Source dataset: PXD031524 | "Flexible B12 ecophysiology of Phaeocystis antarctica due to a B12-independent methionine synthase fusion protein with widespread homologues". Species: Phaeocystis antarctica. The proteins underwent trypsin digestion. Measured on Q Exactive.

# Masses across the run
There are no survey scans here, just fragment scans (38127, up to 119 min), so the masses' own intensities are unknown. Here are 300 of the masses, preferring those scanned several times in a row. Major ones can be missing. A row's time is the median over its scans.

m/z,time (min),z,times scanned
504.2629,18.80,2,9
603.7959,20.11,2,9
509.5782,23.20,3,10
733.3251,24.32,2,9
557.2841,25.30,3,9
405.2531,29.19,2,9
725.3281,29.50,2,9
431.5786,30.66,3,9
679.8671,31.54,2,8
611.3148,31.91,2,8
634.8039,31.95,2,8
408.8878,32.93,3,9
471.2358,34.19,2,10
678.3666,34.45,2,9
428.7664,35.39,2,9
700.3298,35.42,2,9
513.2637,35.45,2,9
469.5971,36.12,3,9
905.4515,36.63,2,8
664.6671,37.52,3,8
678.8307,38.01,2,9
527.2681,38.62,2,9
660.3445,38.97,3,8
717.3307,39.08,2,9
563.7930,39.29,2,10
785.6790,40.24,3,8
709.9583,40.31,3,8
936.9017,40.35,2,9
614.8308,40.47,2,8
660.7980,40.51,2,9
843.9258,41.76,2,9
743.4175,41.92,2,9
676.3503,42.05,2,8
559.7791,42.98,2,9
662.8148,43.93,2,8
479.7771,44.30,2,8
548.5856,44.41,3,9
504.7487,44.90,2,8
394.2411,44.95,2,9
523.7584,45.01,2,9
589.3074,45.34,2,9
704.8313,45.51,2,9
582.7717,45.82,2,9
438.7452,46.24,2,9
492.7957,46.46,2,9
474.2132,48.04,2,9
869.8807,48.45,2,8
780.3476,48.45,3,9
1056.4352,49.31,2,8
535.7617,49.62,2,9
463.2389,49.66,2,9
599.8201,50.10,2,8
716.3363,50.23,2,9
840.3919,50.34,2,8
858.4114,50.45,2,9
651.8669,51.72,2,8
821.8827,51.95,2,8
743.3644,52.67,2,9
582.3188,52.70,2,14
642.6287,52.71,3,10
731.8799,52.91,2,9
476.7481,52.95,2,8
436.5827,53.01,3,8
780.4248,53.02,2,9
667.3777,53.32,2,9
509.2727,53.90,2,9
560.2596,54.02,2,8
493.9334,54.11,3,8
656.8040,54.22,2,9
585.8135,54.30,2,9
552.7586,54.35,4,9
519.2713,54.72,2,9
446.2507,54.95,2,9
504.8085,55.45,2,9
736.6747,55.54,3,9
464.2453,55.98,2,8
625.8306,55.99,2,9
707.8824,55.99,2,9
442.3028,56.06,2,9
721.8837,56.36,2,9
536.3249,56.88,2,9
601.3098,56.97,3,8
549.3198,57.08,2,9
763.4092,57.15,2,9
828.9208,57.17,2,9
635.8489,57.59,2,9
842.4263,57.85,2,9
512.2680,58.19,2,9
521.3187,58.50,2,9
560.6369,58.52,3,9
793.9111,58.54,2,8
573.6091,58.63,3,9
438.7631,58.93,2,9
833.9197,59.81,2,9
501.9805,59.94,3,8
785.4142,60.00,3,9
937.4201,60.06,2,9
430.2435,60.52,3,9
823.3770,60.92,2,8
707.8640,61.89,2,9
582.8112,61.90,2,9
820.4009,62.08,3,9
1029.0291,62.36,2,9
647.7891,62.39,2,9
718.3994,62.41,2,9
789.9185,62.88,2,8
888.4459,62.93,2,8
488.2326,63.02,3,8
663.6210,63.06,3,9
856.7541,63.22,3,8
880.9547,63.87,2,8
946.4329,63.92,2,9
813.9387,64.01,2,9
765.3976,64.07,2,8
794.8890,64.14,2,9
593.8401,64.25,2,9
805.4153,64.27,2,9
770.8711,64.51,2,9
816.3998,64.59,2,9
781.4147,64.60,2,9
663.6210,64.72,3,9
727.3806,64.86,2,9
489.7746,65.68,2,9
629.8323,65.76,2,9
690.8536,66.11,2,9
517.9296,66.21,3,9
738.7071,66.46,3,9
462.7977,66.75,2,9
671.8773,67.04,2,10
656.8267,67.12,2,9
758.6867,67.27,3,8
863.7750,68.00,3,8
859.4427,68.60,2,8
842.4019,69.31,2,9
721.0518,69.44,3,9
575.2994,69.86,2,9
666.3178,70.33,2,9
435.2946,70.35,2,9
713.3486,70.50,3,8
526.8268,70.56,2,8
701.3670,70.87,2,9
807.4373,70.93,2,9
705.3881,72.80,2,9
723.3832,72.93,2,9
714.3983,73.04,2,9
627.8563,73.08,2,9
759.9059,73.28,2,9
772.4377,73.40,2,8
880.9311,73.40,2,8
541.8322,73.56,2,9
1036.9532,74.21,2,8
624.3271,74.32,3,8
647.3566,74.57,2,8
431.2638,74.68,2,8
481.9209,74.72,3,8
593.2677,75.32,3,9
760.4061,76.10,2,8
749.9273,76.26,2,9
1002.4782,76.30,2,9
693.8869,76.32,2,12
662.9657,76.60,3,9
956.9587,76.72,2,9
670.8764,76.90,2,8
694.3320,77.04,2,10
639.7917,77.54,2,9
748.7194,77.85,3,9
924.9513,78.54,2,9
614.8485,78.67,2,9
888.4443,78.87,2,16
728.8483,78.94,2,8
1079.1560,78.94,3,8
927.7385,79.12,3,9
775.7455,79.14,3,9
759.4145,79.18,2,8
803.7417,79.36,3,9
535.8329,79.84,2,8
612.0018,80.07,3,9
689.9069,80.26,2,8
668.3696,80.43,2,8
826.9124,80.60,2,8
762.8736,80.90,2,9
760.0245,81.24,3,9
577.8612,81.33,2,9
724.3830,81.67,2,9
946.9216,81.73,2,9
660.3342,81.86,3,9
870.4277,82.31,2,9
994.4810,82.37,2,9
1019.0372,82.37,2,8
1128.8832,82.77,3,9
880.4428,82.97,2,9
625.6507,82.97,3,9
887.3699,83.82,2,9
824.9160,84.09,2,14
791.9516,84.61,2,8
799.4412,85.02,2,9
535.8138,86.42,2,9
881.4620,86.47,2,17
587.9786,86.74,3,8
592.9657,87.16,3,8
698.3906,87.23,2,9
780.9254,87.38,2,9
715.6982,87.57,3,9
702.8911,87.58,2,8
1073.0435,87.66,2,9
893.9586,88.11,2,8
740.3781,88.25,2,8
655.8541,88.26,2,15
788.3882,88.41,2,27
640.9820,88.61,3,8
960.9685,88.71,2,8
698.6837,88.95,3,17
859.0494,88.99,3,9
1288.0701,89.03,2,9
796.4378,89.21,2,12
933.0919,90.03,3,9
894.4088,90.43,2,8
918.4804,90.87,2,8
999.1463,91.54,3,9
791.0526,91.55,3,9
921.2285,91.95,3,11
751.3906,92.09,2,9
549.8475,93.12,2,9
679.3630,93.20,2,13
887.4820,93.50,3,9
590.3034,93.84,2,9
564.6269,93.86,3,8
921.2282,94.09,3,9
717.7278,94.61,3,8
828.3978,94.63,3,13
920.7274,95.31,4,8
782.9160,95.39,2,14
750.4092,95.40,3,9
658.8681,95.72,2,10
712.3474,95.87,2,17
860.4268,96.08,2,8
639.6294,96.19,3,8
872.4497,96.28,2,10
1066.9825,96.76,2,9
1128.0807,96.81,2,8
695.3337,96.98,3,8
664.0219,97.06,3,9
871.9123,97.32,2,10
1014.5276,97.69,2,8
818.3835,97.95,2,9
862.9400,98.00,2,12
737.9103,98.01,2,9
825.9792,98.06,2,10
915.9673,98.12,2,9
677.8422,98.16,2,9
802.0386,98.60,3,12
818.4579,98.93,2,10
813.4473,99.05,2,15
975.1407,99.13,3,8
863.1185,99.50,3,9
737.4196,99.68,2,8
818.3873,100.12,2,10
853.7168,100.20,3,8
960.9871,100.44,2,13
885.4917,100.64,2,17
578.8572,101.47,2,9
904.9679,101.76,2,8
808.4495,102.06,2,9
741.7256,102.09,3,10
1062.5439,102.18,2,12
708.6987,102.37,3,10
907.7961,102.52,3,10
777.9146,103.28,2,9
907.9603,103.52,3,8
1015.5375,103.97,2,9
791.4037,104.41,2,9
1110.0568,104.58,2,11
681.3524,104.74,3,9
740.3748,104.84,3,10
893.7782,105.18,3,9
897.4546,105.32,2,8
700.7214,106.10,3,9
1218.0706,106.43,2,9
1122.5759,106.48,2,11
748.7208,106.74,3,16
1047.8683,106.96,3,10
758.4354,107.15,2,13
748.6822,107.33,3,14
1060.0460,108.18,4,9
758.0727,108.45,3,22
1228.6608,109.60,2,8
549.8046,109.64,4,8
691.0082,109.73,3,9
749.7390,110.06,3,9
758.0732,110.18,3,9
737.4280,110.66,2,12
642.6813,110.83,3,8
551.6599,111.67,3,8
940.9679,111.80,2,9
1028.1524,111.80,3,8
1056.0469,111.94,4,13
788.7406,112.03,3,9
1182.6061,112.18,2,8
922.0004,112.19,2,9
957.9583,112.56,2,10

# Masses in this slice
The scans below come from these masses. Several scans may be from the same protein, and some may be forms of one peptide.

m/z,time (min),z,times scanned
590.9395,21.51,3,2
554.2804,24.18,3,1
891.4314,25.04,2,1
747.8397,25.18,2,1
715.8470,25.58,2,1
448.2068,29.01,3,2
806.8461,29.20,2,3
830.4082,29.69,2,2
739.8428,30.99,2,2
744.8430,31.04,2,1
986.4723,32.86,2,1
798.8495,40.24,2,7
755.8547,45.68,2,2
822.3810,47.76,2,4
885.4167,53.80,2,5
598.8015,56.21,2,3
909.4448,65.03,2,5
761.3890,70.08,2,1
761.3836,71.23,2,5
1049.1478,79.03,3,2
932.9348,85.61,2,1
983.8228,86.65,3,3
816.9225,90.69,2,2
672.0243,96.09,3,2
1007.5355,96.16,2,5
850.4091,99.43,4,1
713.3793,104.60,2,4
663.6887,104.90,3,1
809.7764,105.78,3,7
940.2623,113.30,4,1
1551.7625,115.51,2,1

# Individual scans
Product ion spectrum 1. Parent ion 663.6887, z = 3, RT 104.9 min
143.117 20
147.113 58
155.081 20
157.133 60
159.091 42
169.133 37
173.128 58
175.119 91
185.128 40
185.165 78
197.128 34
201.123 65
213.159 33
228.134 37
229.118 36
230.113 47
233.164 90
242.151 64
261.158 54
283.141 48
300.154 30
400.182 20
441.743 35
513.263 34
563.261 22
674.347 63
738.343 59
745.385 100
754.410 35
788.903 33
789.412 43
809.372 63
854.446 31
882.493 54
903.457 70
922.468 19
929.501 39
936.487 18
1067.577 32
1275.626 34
Peaks accounted for: y1 at 175.119 | y6 at 738.343 | y7 at 809.372 | y8 at 922.468 | b2 at 228.134 | b4 at 400.182 | b5 at 513.263 | b7 at 754.410 | y6-CH4SO at 674.347 | y7-CH4SO at 745.385 | y9-CH4SO at 929.501
Proposed peptide: INGDLLQLQALASSLEM(ox)R at M+1 (0.90)
Source protein: Calmodulin (PANT1444_LOCUS21147, A0A7S0I5E3)

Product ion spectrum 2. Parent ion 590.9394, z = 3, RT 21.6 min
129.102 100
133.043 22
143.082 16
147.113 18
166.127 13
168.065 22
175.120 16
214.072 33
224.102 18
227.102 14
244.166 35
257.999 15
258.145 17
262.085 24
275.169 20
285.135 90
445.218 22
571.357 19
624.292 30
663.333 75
Peaks accounted for: y1 at 147.113 | y2 at 275.169 | y6 at 663.333 | y8++ at 445.218 | b2 at 285.135 | b6 at 624.292 | y1-H2O at 129.102 | y2-NH3 at 258.145 | internal PE at 227.102
Proposed peptide: FHGPGQSNGPEASTEQK (0.90)
Source protein: Endonuclease/exonuclease/phosphatase domain-containing protein (PANT1444_LOCUS8214, A0A7S0EHP9)

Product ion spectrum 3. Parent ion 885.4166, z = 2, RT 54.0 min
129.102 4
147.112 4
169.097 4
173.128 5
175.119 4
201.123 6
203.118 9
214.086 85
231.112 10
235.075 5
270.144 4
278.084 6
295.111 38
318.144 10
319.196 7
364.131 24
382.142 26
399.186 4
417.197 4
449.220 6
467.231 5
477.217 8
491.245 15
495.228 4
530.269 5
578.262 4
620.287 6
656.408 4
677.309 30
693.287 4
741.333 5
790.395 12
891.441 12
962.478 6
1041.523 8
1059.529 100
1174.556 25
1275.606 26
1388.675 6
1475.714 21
Peaks accounted for: y1 at 147.112 | y3 at 319.196 | y5 at 491.245 | y6 at 620.287 | y7 at 677.309 | y8 at 790.395 | y9 at 891.441 | y10 at 962.478 | y11 at 1059.529 | y11++ at 530.269 | y12 at 1174.556 | y13 at 1275.606 | y14 at 1388.675 | y15 at 1475.714 | b2 at 295.111 | b3 at 382.142 | b4 at 495.228 | y1-H2O at 129.102 | y2-NH3 at 201.123 | y4-NH3 at 417.197 | y11-H2O at 1041.523 | b2-CH4SO at 231.112 | b3-CH4SO at 318.144 | b3-H2O at 364.131 | b4-H2O at 477.217 | b5-H2O at 578.262 | b6-H2O at 693.287 | a4 at 467.231 | internal PA at 169.097 | internal M(ox)S at 235.075 | internal PAT at 270.144
Proposed peptide: FM(ox)SLTDPATLGEGDTAK (0.99)
Source protein: Histidine kinase/HSP90-like ATPase domain-containing protein (PANT1444_LOCUS7623, A0A7S0EG96)

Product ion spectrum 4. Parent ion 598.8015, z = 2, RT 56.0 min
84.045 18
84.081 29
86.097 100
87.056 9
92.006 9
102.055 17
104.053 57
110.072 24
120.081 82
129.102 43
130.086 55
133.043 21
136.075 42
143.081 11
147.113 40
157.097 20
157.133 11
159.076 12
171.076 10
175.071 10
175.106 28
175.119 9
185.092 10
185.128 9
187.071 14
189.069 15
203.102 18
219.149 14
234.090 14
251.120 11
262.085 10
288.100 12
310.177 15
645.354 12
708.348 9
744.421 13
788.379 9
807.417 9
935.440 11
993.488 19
Peaks accounted for: y1 at 147.113 | y6 at 708.348 | y7 at 807.417 | y9 at 993.488 | b2 at 203.102 | y1-H2O at 129.102 | y1-NH3 at 130.086 | b2-H2O at 185.092 | a2 at 175.106 | internal TG at 159.076 | internal GE at 187.071 | imm E-H2O at 84.045 | imm K-NH3 at 84.081 | imm L/I at 86.097 | imm E at 102.055 | imm F at 120.081
Proposed peptide: TTGEVDLDAFK at M+1 (0.65)
Source protein: Helicase ATP-binding domain-containing protein (PANT1444_LOCUS15776, A0A7S0HQI1), if the peptide is right

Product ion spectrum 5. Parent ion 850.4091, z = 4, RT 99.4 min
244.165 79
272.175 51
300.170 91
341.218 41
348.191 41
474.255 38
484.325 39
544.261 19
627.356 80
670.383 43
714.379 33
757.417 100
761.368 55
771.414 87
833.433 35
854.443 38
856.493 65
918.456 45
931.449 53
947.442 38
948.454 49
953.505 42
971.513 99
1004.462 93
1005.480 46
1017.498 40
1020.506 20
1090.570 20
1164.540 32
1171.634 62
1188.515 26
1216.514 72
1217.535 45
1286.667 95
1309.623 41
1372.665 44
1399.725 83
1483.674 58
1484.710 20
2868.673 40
Peaks accounted for: y2 at 244.165 | y7 at 761.368 | y8 at 947.442 | y9 at 1004.462 | y13 at 1372.665 | b11 at 1216.514 | b14 at 1483.674
Proposed peptide: LRLDDEEGGC(cam)APLGPPFTTPTGIGWDVSSEPK (0.60)
Source protein: Uncharacterized protein (PANT1444_LOCUS19374, A0A7S0NE89), if the peptide is right

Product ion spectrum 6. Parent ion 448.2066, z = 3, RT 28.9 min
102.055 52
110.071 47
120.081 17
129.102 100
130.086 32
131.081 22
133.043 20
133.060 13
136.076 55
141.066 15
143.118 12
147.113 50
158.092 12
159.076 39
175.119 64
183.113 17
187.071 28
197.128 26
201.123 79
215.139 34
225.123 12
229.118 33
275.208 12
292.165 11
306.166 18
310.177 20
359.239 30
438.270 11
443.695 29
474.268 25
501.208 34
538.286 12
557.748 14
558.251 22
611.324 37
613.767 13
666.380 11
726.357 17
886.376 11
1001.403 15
Peaks accounted for: y1 at 175.119 | y3 at 359.239 | y4 at 474.268 | y5 at 611.324 | y5++ at 306.166 | y6 at 726.357 | y7 at 886.376 | y7++ at 443.695 | y8 at 1001.403 | y8++ at 501.208 | y9++ at 557.748 | b2 at 229.118 | y1-NH3 at 158.092 | a2 at 201.123 | internal DA-CO at 159.076 | internal DA at 187.071 | imm E at 102.055 | imm H at 110.071 | imm C(cam) at 133.043
Proposed peptide: VELDC(cam)DHDAIR (0.99)
Source protein: Phosphoribosyl-AMP cyclohydrolase domain-containing protein (PANT1444_LOCUS3466, A0A7S0E3V5)

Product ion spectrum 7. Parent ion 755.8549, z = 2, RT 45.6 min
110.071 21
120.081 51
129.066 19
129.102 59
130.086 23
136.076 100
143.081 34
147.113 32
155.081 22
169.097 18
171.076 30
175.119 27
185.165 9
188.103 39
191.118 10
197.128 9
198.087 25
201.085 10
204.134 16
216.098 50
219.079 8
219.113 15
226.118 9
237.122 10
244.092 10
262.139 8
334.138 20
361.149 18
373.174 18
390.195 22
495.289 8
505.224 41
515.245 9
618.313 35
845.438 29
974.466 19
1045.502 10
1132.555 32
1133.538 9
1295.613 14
Peaks accounted for: y1 at 147.113 | y2 at 262.139 | y3 at 390.195 | y4 at 505.224 | y5 at 618.313 | y7 at 845.438 | y8 at 974.466 | y9 at 1045.502 | y10 at 1132.555 | y11 at 1295.613 | b2 at 216.098 | y1-H2O at 129.102 | y1-NH3 at 130.086 | y3-NH3 at 373.174 | b2-H2O at 198.087 | b3-H2O at 361.149 | a2 at 188.103 | internal AE at 201.085 | internal EN at 244.092 | imm Y at 136.076
Proposed peptide: NTYSAENIIDQDK (0.99)
Source protein: Calmodulin (PANT1444_LOCUS21147, A0A7S0I5E3)

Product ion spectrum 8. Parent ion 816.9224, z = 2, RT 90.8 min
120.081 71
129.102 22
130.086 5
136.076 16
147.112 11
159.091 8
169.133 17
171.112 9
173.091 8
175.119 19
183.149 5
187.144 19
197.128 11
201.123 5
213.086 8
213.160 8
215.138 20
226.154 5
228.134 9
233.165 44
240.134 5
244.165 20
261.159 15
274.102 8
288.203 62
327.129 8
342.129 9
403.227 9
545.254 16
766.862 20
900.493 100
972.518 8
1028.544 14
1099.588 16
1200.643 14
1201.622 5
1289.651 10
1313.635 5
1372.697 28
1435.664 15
Peaks accounted for: y1 at 175.119 | y2 at 288.203 | y3 at 403.227 | y7 at 900.493 | y8 at 1028.544 | y9 at 1099.588 | y10 at 1200.643 | b2 at 261.159 | a2 at 233.165 | internal LG at 171.112 | internal TA at 173.091 | internal GDT at 274.102 | imm F at 120.081 | imm W at 159.091
Proposed peptide: FLGDTAQPTWLDIR (0.99)
Source protein: GST C-terminal domain-containing protein (PANT1444_LOCUS7487, A0A7S0HKJ6)

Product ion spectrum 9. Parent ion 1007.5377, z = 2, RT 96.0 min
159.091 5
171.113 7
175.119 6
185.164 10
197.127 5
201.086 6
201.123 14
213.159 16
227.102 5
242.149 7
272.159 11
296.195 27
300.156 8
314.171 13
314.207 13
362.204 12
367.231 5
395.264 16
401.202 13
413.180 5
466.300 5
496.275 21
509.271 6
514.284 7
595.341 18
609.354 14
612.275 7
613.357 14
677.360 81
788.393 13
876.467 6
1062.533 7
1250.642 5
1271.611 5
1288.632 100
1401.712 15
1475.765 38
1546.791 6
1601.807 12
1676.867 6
Peaks accounted for: y4 at 362.204 | y5 at 509.271 | y7 at 677.360 | y10 at 1062.533 | y12 at 1288.632 | y13 at 1401.712 | b2 at 213.159 | b3 at 314.207 | b6 at 613.357 | y8-NH3 at 788.393 | y12-NH3 at 1271.611 | b3-H2O at 296.195 | b4-H2O at 395.264 | b5-H2O at 466.300 | b6-H2O at 595.341 | a2 at 185.164 | internal VA at 171.113 | internal AE at 201.086 | internal VT at 201.123 | internal PE at 227.102 | internal TVA at 272.159 | internal VAE at 300.156 | internal AEI at 314.171 | internal TVAE at 401.202 | internal PEW at 413.180 | internal PEWAQ at 612.275 | imm W at 159.091
Proposed peptide: LVTVAEIPEWAQPAFGGTK (0.99)
Source protein: Helicase ATP-binding domain-containing protein (PANT1444_LOCUS15776, A0A7S0HQI1)

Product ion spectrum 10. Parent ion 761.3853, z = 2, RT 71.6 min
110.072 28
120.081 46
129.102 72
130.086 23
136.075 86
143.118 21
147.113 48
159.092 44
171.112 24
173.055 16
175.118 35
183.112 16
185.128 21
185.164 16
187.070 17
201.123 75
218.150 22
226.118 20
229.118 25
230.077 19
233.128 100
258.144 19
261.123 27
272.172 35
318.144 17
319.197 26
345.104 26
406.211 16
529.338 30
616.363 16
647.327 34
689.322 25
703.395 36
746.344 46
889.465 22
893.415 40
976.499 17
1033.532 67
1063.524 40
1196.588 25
Peaks accounted for: none made
Proposed peptide: none found

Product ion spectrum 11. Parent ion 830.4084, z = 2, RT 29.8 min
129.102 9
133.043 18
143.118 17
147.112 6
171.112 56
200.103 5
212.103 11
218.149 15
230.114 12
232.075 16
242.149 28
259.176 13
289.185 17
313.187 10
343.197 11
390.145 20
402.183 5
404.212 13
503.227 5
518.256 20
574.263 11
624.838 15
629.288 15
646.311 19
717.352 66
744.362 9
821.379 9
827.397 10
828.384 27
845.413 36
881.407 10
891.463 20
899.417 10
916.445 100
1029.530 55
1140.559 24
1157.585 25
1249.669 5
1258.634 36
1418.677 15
Peaks accounted for: y1 at 147.112 | y2 at 218.149 | y3 at 289.185 | y4 at 404.212 | y5 at 518.256 | y6 at 646.311 | y7 at 717.352 | y8 at 845.413 | y9 at 916.445 | y10 at 1029.530 | y11 at 1157.585 | y12 at 1258.634 | y13 at 1418.677 | b2 at 171.112 | b3 at 242.149 | b4 at 402.183 | b5 at 503.227 | b7 at 744.362 | y1-H2O at 129.102 | y6-NH3 at 629.288 | y8-H2O at 827.397 | y8-NH3 at 828.384 | y9-NH3 at 899.417 | y11-NH3 at 1140.559 | a2 at 143.118 | internal AQ at 200.103 | internal TQ-H2O at 212.103 | internal TQ at 230.114 | internal AC(cam) at 232.075 | internal QLA at 313.187 | internal TQL at 343.197 | internal C(cam)TQ at 390.145 | imm C(cam) at 133.043
Proposed peptide: VAAC(cam)TQLAQAQNDAAK (0.99)
Source protein: Helicase ATP-binding domain-containing protein (PANT1444_LOCUS15776, A0A7S0HQI1)

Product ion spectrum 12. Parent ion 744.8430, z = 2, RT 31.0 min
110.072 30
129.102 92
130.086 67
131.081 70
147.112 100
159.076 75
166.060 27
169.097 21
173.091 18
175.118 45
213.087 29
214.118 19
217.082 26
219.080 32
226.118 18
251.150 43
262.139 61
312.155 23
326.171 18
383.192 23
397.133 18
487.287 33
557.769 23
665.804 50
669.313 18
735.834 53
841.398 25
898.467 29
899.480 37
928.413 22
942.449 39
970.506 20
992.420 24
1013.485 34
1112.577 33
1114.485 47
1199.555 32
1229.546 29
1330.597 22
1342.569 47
Peaks accounted for: none made
Proposed peptide: none found

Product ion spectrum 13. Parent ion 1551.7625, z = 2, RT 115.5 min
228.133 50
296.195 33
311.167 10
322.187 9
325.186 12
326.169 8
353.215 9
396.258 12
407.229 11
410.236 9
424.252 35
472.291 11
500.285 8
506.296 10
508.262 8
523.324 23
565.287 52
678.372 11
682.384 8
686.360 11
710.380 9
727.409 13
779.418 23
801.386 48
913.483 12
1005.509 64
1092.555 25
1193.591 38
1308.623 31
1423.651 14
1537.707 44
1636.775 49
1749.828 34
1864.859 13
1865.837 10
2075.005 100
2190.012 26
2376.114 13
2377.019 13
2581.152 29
Peaks accounted for: y2 at 322.187 | y3 at 508.262 | y4 at 565.287 | y5 at 678.372 | y6 at 779.418 | y8 at 1005.509 | y9 at 1092.555 | y10 at 1193.591 | y11 at 1308.623 | y12 at 1423.651 | y13 at 1537.707 | y14 at 1636.775 | y15 at 1749.828 | y16 at 1864.859 | y18 at 2075.005 | y19 at 2190.012 | y20 at 2376.114 | b2 at 228.133 | b3 at 325.186 | b4 at 424.252 | b5 at 523.324 | b7 at 727.409 | b8 at 913.483 | b4-NH3 at 407.229 | b5-NH3 at 506.296 | b7-NH3 at 710.380 | a4 at 396.258 | internal PVV at 296.195 | internal DPL at 326.169 | internal PVVG at 353.215 | internal NPVV at 410.236 | internal PVVGF at 500.285 | internal PVVGFW at 686.360
Proposed peptide: LNPVVGFWDPLDIVNDDTSPETIGWFR (0.99)
Source protein: Uncharacterized protein (PANT1444_LOCUS19374, A0A7S0NE89)

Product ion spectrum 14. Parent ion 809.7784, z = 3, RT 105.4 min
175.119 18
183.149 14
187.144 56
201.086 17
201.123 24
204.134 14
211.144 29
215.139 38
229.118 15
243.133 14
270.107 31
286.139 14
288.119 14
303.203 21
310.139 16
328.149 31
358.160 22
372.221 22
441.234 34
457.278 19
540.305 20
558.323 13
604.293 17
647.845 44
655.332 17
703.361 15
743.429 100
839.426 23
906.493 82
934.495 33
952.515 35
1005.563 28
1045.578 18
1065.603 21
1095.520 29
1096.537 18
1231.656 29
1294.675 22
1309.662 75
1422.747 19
Peaks accounted for: none made
Proposed peptide: unidentified

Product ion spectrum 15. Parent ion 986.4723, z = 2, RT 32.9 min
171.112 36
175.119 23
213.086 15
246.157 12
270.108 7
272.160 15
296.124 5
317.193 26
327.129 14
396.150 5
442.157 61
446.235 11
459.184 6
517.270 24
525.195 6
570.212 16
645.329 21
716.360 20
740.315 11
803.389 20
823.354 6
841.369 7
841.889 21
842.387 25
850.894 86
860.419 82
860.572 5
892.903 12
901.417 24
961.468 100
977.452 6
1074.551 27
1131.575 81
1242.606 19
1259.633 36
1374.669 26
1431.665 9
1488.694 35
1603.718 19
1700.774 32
Peaks accounted for: y1 at 175.119 | y2 at 246.157 | y3 at 317.193 | y4 at 446.235 | y5 at 517.270 | y6 at 645.329 | y7 at 716.360 | y8 at 803.389 | y9 at 860.419 | y10 at 961.468 | y11 at 1074.551 | y12 at 1131.575 | y13 at 1259.633 | y14 at 1374.669 | y15 at 1431.665 | y16 at 1488.694 | y17 at 1603.718 | y18 at 1700.774 | y18++ at 850.894 | y19++ at 901.417 | b2 at 171.112 | b3 at 272.160 | b9 at 841.369 | y13-NH3 at 1242.606 | y18-H2O++ at 841.889 | y18-NH3++ at 842.387 | y19-NH3++ at 892.903 | b9-H2O at 823.354 | internal PD at 213.086 | internal PDG at 270.108 | internal PDGG at 327.129 | internal PDGGD at 442.157 | internal PDGGDQ at 570.212
Proposed peptide: VATPDGGDQGLTGSAQAEAAR (0.99)
Source protein: Calmodulin (PANT1444_LOCUS21147, A0A7S0I5E3)

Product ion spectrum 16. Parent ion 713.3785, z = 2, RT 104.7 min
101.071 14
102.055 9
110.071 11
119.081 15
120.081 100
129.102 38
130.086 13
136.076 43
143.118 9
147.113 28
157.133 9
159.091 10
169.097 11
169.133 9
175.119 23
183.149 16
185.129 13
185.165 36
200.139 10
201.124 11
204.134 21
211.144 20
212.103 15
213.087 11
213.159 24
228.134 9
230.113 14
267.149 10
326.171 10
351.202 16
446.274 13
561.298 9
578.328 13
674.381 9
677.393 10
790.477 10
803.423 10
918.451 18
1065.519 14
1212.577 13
Peaks accounted for: y1 at 147.113 | y2 at 204.134 | y3 at 351.202 | y5 at 578.328 | y6 at 677.393 | y7 at 790.477 | y1-H2O at 129.102 | y1-NH3 at 130.086 | y4-H2O at 446.274 | y5-NH3 at 561.298 | imm F at 120.081 | imm Y at 136.076
Proposed peptide: YPNNFLVNLFGK (0.99)
Source protein: Translocon Sec61/SecY plug domain-containing protein (PANT1444_LOCUS4137, A0A7S0E7Q3)

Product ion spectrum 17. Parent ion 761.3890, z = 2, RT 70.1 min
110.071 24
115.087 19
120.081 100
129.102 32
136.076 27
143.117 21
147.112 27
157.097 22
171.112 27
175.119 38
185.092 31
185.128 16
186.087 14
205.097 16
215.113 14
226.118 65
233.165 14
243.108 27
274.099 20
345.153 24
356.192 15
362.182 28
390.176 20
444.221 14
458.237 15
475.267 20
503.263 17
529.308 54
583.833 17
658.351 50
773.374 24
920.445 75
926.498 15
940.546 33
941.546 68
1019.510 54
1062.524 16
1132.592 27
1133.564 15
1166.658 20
Peaks accounted for: y1 at 175.119 | y5 at 529.308 | y6 at 658.351 | y7 at 773.374 | y8 at 920.445 | y9 at 1019.510 | y10 at 1132.592 | b2 at 205.097 | b5 at 390.176 | b6 at 503.263 | a5 at 362.182 | a6 at 475.267 | internal GV-CO at 129.102 | internal GV at 157.097 | internal AL at 185.128 | internal GGA at 186.087 | internal GGGA at 243.108 | imm F at 120.081
Proposed peptide: FGGGALVFDEPGVTR (0.99)
Source protein: GTPase Der (PANT1444_LOCUS11736, A0A7S0ER96)

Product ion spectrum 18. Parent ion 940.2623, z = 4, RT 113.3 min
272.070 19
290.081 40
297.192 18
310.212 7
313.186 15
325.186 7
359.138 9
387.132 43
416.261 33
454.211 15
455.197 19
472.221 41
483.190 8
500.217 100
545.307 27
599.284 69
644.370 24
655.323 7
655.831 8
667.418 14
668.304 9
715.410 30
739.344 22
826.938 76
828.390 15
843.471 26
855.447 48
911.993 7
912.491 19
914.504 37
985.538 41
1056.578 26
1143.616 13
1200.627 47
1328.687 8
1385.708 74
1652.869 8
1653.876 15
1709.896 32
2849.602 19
Peaks accounted for: none made
Proposed peptide: no reliable match

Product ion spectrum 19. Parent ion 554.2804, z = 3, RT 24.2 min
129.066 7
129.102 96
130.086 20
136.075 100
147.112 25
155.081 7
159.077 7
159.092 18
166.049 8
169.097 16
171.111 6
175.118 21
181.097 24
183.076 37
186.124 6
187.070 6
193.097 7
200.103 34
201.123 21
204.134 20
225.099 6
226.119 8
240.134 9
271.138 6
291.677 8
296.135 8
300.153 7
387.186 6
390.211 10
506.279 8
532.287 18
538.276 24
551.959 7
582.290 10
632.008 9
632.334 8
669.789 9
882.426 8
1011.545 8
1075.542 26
Peaks accounted for: y1 at 147.112 | y9 at 1075.542 | y9++ at 538.276 | b2 at 200.103 | b3 at 271.138 | y1-H2O at 129.102 | y1-NH3 at 130.086 | y9-CH4SO at 1011.545 | y9-CH4SO++ at 506.279 | b2-NH3 at 183.076 | internal ADI at 300.153 | internal ADIS at 387.186
Proposed peptide: AQADISPEQM(ox)AEVKK (0.90)
Source protein: Calmodulin (PANT1444_LOCUS21147, A0A7S0I5E3)

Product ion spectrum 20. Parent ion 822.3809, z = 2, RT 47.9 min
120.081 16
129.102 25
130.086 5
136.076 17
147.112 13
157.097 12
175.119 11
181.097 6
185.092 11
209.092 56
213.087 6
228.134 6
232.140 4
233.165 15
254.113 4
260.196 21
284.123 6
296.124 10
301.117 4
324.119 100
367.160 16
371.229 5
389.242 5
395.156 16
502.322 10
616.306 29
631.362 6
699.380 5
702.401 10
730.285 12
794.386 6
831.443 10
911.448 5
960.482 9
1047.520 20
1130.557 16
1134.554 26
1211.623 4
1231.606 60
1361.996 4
Peaks accounted for: y1 at 147.112 | y2 at 260.196 | y3 at 389.242 | y4 at 502.322 | y5 at 631.362 | y6 at 702.401 | y7 at 831.443 | y8 at 960.482 | y9 at 1047.520 | y10 at 1134.554 | y11 at 1231.606 | y11++ at 616.306 | y1-H2O at 129.102 | y1-NH3 at 130.086 | y3-H2O at 371.229 | b2-H2O at 209.092 | b3-H2O at 324.119 | b4-H2O at 395.156 | internal PS-CO at 157.097 | internal PS at 185.092 | internal PD at 213.087 | internal PDA at 284.123
Proposed peptide: EPDAPSSEEAELELK (0.90)
Source protein: Calmodulin (PANT1444_LOCUS21147, A0A7S0I5E3)

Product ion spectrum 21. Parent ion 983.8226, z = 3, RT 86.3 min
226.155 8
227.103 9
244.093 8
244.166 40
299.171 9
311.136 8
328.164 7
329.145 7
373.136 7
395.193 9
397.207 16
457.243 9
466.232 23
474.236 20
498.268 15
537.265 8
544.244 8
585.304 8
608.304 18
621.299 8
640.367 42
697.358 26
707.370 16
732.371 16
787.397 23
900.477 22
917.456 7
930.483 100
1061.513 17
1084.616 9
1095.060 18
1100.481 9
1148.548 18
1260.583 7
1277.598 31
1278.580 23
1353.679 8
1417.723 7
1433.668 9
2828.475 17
Peaks accounted for: none made
Proposed peptide: not identified

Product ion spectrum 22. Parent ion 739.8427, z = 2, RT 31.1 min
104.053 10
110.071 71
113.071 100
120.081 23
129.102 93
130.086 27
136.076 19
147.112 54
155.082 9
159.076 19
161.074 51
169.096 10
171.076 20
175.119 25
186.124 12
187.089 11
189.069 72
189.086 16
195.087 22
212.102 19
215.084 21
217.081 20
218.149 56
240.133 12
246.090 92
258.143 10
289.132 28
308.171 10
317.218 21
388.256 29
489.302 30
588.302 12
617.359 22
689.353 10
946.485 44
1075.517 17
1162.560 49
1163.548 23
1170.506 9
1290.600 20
Peaks accounted for: y1 at 147.112 | y2 at 218.149 | y3 at 317.218 | y4 at 388.256 | y5 at 489.302 | y6 at 617.359 | y9 at 946.485 | y10 at 1075.517 | y11 at 1162.560 | y13 at 1290.600 | b2 at 189.069 | b3 at 246.090 | y1-H2O at 129.102 | y1-NH3 at 130.086 | a2 at 161.074 | internal AS at 159.076 | internal SE-CO at 189.086 | internal SE at 217.081 | imm M at 104.053
Proposed peptide: GMGASEDDVQTAVAK (0.99)
Source protein: Ketosynthase family 3 (KS3) domain-containing protein (PANT1444_LOCUS21602, A0A7S0I5Z8)

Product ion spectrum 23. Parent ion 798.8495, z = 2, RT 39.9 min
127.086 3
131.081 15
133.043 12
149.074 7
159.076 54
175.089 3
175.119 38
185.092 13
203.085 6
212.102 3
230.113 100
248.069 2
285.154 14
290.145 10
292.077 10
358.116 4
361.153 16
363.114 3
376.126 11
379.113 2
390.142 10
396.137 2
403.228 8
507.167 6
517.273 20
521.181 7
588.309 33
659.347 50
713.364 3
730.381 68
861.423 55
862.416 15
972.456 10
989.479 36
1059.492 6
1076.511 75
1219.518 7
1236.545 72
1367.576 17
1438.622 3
Peaks accounted for: y1 at 175.119 | y2 at 290.145 | y3 at 403.228 | y4 at 517.273 | y5 at 588.309 | y6 at 659.347 | y7 at 730.381 | y8 at 861.423 | y9 at 989.479 | y10 at 1076.511 | y11 at 1236.545 | y12 at 1367.576 | y13 at 1438.622 | b2 at 159.076 | b3 at 230.113 | b4 at 361.153 | b5 at 521.181 | y9-NH3 at 972.456 | y10-NH3 at 1059.492 | y11-NH3 at 1219.518 | b3-H2O at 212.102 | a2 at 131.081 | internal AM-CO at 175.089 | internal AM at 203.085 | internal C(cam)S at 248.069 | internal MC(cam) at 292.077 | internal C(cam)SQ-H2O at 358.116 | internal AMC(cam) at 363.114 | internal C(cam)SQ at 376.126 | internal MC(cam)S at 379.113 | internal MC(cam)SQ at 507.167 | imm C(cam) at 133.043
Proposed peptide: SAAMC(cam)SQMAAANLDR (0.99)
Source protein: Uncharacterized protein (PANT1444_LOCUS19374, A0A7S0NE89)

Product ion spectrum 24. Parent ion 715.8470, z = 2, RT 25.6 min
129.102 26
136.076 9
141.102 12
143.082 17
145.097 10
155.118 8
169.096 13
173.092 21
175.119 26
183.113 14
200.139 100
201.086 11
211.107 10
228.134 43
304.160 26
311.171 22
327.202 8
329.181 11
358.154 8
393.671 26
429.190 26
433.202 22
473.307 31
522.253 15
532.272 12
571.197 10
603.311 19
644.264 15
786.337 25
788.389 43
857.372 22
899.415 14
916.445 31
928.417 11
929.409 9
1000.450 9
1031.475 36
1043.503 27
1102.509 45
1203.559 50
Peaks accounted for: y1 at 175.119 | y2 at 304.160 | y3 at 433.202 | y4 at 532.272 | y5 at 603.311 | y7 at 788.389 | y8 at 916.445 | y9 at 1031.475 | y10 at 1102.509 | y11 at 1203.559 | b2 at 228.134 | b3 at 329.181 | b9 at 899.415 | b2-NH3 at 211.107 | b3-H2O at 311.171 | a2 at 200.139 | internal TA-CO at 145.097 | internal TA at 173.092
Proposed peptide: NLTADQGQAVEER (0.99)
Source protein: Calmodulin (PANT1444_LOCUS21147, A0A7S0I5E3)

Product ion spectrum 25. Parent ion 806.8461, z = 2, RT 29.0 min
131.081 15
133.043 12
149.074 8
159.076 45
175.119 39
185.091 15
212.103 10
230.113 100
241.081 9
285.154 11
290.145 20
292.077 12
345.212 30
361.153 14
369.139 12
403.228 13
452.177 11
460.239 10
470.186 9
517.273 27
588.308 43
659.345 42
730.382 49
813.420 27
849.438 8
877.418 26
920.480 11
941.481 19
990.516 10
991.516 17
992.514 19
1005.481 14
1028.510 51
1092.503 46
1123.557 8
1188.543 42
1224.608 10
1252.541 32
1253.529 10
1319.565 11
Against scan 23, the neutral mass is about 15.99 Da heavier. The peaks in common include that scan's b4, y1, y2, y3, y4, y5, y6 and y7. Shifted by that mass: scan 23's y8 to 877.418, y9 to 1005.481, y10 to 1092.503, y11 to 1252.541.
Peaks accounted for: y1 at 175.119 | y2 at 290.145 | y3 at 403.228 | y4 at 517.273 | y5 at 588.308 | y6 at 659.345 | y7 at 730.382 | y8 at 877.418 | y9 at 1005.481 | y10 at 1092.503 | y11 at 1252.541 | b2 at 159.076 | b3 at 230.113 | b4 at 361.153 | y8-CH4SO at 813.420 | y9-CH4SO at 941.481 | y10-CH4SO at 1028.510 | y11-CH4SO at 1188.543 | b3-H2O at 212.103 | a2 at 131.081 | internal MC(cam) at 292.077 | imm C(cam) at 133.043
Proposed peptide: SAAMC(cam)SQM(ox)AAANLDR (0.99)
Source protein: Uncharacterized protein (PANT1444_LOCUS19374, A0A7S0NE89)

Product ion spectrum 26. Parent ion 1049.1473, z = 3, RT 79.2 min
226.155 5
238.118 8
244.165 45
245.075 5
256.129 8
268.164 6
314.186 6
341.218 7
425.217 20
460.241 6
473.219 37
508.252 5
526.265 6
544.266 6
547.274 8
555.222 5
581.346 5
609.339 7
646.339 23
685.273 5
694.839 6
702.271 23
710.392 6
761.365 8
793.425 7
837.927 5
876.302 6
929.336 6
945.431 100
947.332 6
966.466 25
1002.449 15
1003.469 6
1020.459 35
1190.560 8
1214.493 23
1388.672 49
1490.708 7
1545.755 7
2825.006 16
Peaks accounted for: y2 at 244.165 | y4 at 460.241 | y5 at 547.274 | y6 at 646.339 | y7 at 761.365 | y9 at 1020.459 | y11 at 1190.560 | y13 at 1388.672 | y13++ at 694.839 | y18++ at 966.466 | b8 at 876.302 | b9 at 947.332 | b12 at 1214.493 | y2-H2O at 226.155 | y8-H2O at 945.431 | y8-H2O++ at 473.219 | y9-H2O at 1002.449 | b9-H2O at 929.336 | internal PTG-H2O at 238.118 | internal DE at 245.075 | internal PTG at 256.129 | internal PLG at 268.164 | internal PLGPPF at 609.339
Proposed peptide: LDDEEGGC(cam)APLGPPFTTPTGIGW(ox)DVSSEPK (0.40)
Source protein: Uncharacterized protein (PANT1444_LOCUS19374, A0A7S0NE89), if the peptide is right

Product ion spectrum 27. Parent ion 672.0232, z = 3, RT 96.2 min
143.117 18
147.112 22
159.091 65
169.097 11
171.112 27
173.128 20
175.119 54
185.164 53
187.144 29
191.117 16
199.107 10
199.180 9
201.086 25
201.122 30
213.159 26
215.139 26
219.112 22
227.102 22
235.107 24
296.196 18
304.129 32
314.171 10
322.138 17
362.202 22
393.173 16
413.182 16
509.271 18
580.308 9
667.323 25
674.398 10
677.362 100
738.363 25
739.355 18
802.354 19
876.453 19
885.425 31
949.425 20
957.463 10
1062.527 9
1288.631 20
The same neutral mass as scan 9, at another charge and at about the same time. Recurring here: scan 9's b2, y4, y5, y7, y10 and y12.
Peaks accounted for: y1 at 147.112 | y4 at 362.202 | y5 at 509.271 | y6 at 580.308 | y7 at 677.362 | y9 at 876.453 | y10 at 1062.527 | y12 at 1288.631 | b2 at 213.159 | b3-H2O at 296.196 | a2 at 185.164 | internal AEI at 314.171 | internal PEW at 413.182 | imm W at 159.091
Proposed peptide: LVTVAEIPEWAQPAFGGTK (0.99)
Source protein: Helicase ATP-binding domain-containing protein (PANT1444_LOCUS15776, A0A7S0HQI1)

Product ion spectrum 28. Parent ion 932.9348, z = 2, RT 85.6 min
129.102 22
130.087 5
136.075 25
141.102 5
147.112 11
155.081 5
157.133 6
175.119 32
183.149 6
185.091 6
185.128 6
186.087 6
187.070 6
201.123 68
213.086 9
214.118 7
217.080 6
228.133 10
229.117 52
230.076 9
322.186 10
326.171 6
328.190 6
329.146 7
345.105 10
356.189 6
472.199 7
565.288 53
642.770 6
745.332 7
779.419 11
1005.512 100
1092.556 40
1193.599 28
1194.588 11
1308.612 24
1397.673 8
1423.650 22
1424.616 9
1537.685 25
Compared with scan 13, the neutral mass is about 1237.66 Da lighter. Recurring here: that scan's y4, y6, y8, y9, y10, y11, y12 and y13.
Peaks accounted for: y1 at 175.119 | y2 at 322.186 | y4 at 565.288 | y6 at 779.419 | y8 at 1005.512 | y9 at 1092.556 | y10 at 1193.599 | y11 at 1308.612 | y12 at 1423.650 | y13 at 1537.685 | b2 at 229.117 | b3 at 328.190 | a2 at 201.123 | internal SP at 185.091 | internal VN at 214.118 | internal DT at 217.080 | internal ND at 230.076 | internal VND at 329.146 | internal NDD at 345.105
Proposed peptide: DIVNDDTSPETIGWFR (0.99)
Source protein: Uncharacterized protein (PANT1444_LOCUS19374, A0A7S0NE89)

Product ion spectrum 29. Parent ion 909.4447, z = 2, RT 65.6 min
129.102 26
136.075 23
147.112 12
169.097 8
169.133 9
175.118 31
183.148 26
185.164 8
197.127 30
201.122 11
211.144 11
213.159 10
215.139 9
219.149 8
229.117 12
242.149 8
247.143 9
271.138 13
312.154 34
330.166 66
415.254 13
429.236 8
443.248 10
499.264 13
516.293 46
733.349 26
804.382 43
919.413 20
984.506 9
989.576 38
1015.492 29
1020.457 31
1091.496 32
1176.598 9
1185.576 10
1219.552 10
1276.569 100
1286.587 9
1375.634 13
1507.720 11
Peaks accounted for: y1 at 175.118 | y4 at 516.293 | y6 at 733.349 | y7 at 804.382 | y8 at 919.413 | y9 at 1020.457 | y10 at 1091.496 | y11 at 1219.552 | y12 at 1276.569 | y13 at 1375.634 | b2 at 215.139 | b3 at 330.166 | b4 at 443.248 | y4-NH3 at 499.264 | b2-H2O at 197.127 | b3-H2O at 312.154 | a4 at 415.254 | internal LV-CO at 185.164 | internal DL-CO at 201.122 | internal LV at 213.159 | internal DL at 229.117 | internal TDLV at 429.236
Proposed peptide: LTDLVGQATDAGC(cam)PPFR (0.99)
Source protein: Calmodulin (PANT1444_LOCUS21147, A0A7S0I5E3)

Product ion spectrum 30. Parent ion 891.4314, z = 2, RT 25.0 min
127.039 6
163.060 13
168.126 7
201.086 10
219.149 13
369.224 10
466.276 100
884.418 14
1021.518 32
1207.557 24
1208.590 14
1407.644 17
Peaks accounted for: y3 at 369.224 | y4 at 466.276 | y11 at 1021.518 | y15 at 1407.644 | a2 at 219.149 | internal AE at 201.086
Proposed peptide: FVQAEGEGGGQGAQPPPR (0.60)
Source protein: Uncharacterized protein (PANT1444_LOCUS21679, A0A7S0NGH3), if the peptide is right

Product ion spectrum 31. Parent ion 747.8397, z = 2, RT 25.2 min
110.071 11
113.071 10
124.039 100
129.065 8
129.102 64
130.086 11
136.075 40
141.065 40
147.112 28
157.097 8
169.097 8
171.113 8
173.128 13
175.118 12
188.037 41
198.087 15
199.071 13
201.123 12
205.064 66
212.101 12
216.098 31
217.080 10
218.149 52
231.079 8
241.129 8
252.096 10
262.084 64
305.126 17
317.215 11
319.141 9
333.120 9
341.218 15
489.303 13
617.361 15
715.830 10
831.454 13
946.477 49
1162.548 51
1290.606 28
Relative to scan 22, this peptide measures about 15.99 Da heavier. Recurring here: that scan's y1, y2, y3, y5, y6, y9, y11 and y13. Moved by the same mass: scan 22's b2 to 205.064, b3 to 262.084.
Peaks accounted for: y1 at 147.112 | y2 at 218.149 | y3 at 317.215 | y5 at 489.303 | y6 at 617.361 | y8 at 831.454 | y9 at 946.477 | y11 at 1162.548 | y13 at 1290.606 | b2 at 205.064 | b3 at 262.084 | b4 at 333.120 | y1-H2O at 129.102 | y1-NH3 at 130.086 | y2-NH3 at 201.123 | b2-CH4SO at 141.065 | b3-CH4SO at 198.087 | a4 at 305.126 | internal GA at 129.065 | internal AV at 171.113 | internal SE-H2O at 199.071 | internal GAS at 216.098 | internal SE at 217.080
Proposed peptide: GM(ox)GASEDDVQTAVAK (0.99)
Source protein: Ketosynthase family 3 (KS3) domain-containing protein (PANT1444_LOCUS21602, A0A7S0I5Z8)

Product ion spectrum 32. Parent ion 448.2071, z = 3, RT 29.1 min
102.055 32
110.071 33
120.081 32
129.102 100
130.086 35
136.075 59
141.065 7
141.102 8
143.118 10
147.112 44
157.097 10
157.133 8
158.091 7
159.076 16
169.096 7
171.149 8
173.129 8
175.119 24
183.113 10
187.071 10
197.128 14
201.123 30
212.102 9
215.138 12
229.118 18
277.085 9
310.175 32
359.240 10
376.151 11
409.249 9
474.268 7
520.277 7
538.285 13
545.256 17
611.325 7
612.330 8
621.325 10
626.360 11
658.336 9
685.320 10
Same precursor as scan 6 and at about the same time. The peaks in common include that scan's b2, y1, y3, y4 and y5.
Peaks accounted for: y1 at 175.119 | y3 at 359.240 | y4 at 474.268 | y5 at 611.325 | b2 at 229.118 | y1-NH3 at 158.091 | a2 at 201.123 | imm E at 102.055 | imm H at 110.071
Proposed peptide: VELDC(cam)DHDAIR (0.99)
Source protein: Phosphoribosyl-AMP cyclohydrolase domain-containing protein (PANT1444_LOCUS3466, A0A7S0E3V5)

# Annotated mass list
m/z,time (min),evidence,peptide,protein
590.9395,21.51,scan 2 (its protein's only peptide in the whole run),FHGPGQSNGPEASTEQK,Endonuclease/exonuclease/phosphatase domain-containing protein (A0A7S0EHP9) (rests on one peptide)
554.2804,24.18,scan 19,AQADISPEQM(ox)AEVKK,Calmodulin (A0A7S0I5E3)
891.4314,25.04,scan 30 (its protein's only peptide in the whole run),FVQAEGEGGGQGAQPPPR (uncertain),"Uncharacterized protein (A0A7S0NGH3), if the peptide is right (rests on one peptide)"
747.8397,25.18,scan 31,GM(ox)GASEDDVQTAVAK,Ketosynthase family 3 (KS3) domain-containing protein (A0A7S0I5Z8)
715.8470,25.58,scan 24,NLTADQGQAVEER,Calmodulin (A0A7S0I5E3)
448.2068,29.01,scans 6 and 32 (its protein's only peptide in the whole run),VELDC(cam)DHDAIR,Phosphoribosyl-AMP cyclohydrolase domain-containing protein (A0A7S0E3V5) (rests on one peptide)
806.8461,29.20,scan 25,SAAMC(cam)SQM(ox)AAANLDR,Uncharacterized protein (A0A7S0NE89)
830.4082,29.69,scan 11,VAAC(cam)TQLAQAQNDAAK,Helicase ATP-binding domain-containing protein (A0A7S0HQI1)
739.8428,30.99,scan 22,GMGASEDDVQTAVAK,Ketosynthase family 3 (KS3) domain-containing protein (A0A7S0I5Z8)
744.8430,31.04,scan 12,unknown,-
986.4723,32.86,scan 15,VATPDGGDQGLTGSAQAEAAR,Calmodulin (A0A7S0I5E3)
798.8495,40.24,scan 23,SAAMC(cam)SQMAAANLDR,Uncharacterized protein (A0A7S0NE89)
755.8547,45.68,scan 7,NTYSAENIIDQDK,Calmodulin (A0A7S0I5E3)
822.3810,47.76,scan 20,EPDAPSSEEAELELK,Calmodulin (A0A7S0I5E3)
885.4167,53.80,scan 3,FM(ox)SLTDPATLGEGDTAK,Histidine kinase/HSP90-like ATPase domain-containing protein (A0A7S0EG96)
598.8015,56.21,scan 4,TTGEVDLDAFK at M+1 (uncertain),"Helicase ATP-binding domain-containing protein (A0A7S0HQI1), if the peptide is right"
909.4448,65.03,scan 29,LTDLVGQATDAGC(cam)PPFR,Calmodulin (A0A7S0I5E3)
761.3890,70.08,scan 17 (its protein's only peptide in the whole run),FGGGALVFDEPGVTR,GTPase Der (A0A7S0ER96) (rests on one peptide)
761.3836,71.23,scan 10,unknown,-
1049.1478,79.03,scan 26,LDDEEGGC(cam)APLGPPFTTPTGIGW(ox)DVSSEPK (only a guess),"Uncharacterized protein (A0A7S0NE89), if the peptide is right"
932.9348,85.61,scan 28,DIVNDDTSPETIGWFR,Uncharacterized protein (A0A7S0NE89)
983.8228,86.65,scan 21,unknown,-
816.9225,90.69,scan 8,FLGDTAQPTWLDIR,GST C-terminal domain-containing protein (A0A7S0HKJ6)
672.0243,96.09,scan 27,LVTVAEIPEWAQPAFGGTK,Helicase ATP-binding domain-containing protein (A0A7S0HQI1)
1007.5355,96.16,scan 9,LVTVAEIPEWAQPAFGGTK,Helicase ATP-binding domain-containing protein (A0A7S0HQI1)
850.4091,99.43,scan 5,LRLDDEEGGC(cam)APLGPPFTTPTGIGWDVSSEPK (uncertain),"Uncharacterized protein (A0A7S0NE89), if the peptide is right"
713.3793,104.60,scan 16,YPNNFLVNLFGK,Translocon Sec61/SecY plug domain-containing protein (A0A7S0E7Q3)
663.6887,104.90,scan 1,INGDLLQLQALASSLEM(ox)R at M+1,Calmodulin (A0A7S0I5E3)
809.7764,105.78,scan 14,unknown,-
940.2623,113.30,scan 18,unknown,-
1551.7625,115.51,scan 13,LNPVVGFWDPLDIVNDDTSPETIGWFR,Uncharacterized protein (A0A7S0NE89)

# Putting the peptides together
- Scans 1, 7, 15, 19, 20, 24 and 29: 7 peptides of Calmodulin (PANT1444_LOCUS21147, A0A7S0I5E3). These scans cover residues 2-22, 105-117, 298-312, 325-342, 521-533, 620-636 and 911-925 of its 1058 residues.
- Scans 9, 11 and 27: 2 peptides of Helicase ATP-binding domain-containing protein (PANT1444_LOCUS15776, A0A7S0HQI1). These scans cover residues 324-339 and 473-491 of its 591 residues. Scan 4 may belong here too.
- Scans 13, 23, 25 and 28: 3 peptides of Uncharacterized protein (PANT1444_LOCUS19374, A0A7S0NE89). These scans cover residues 73-87 and 131-157 of its 167 residues. Scans 5 and 26 may belong here too.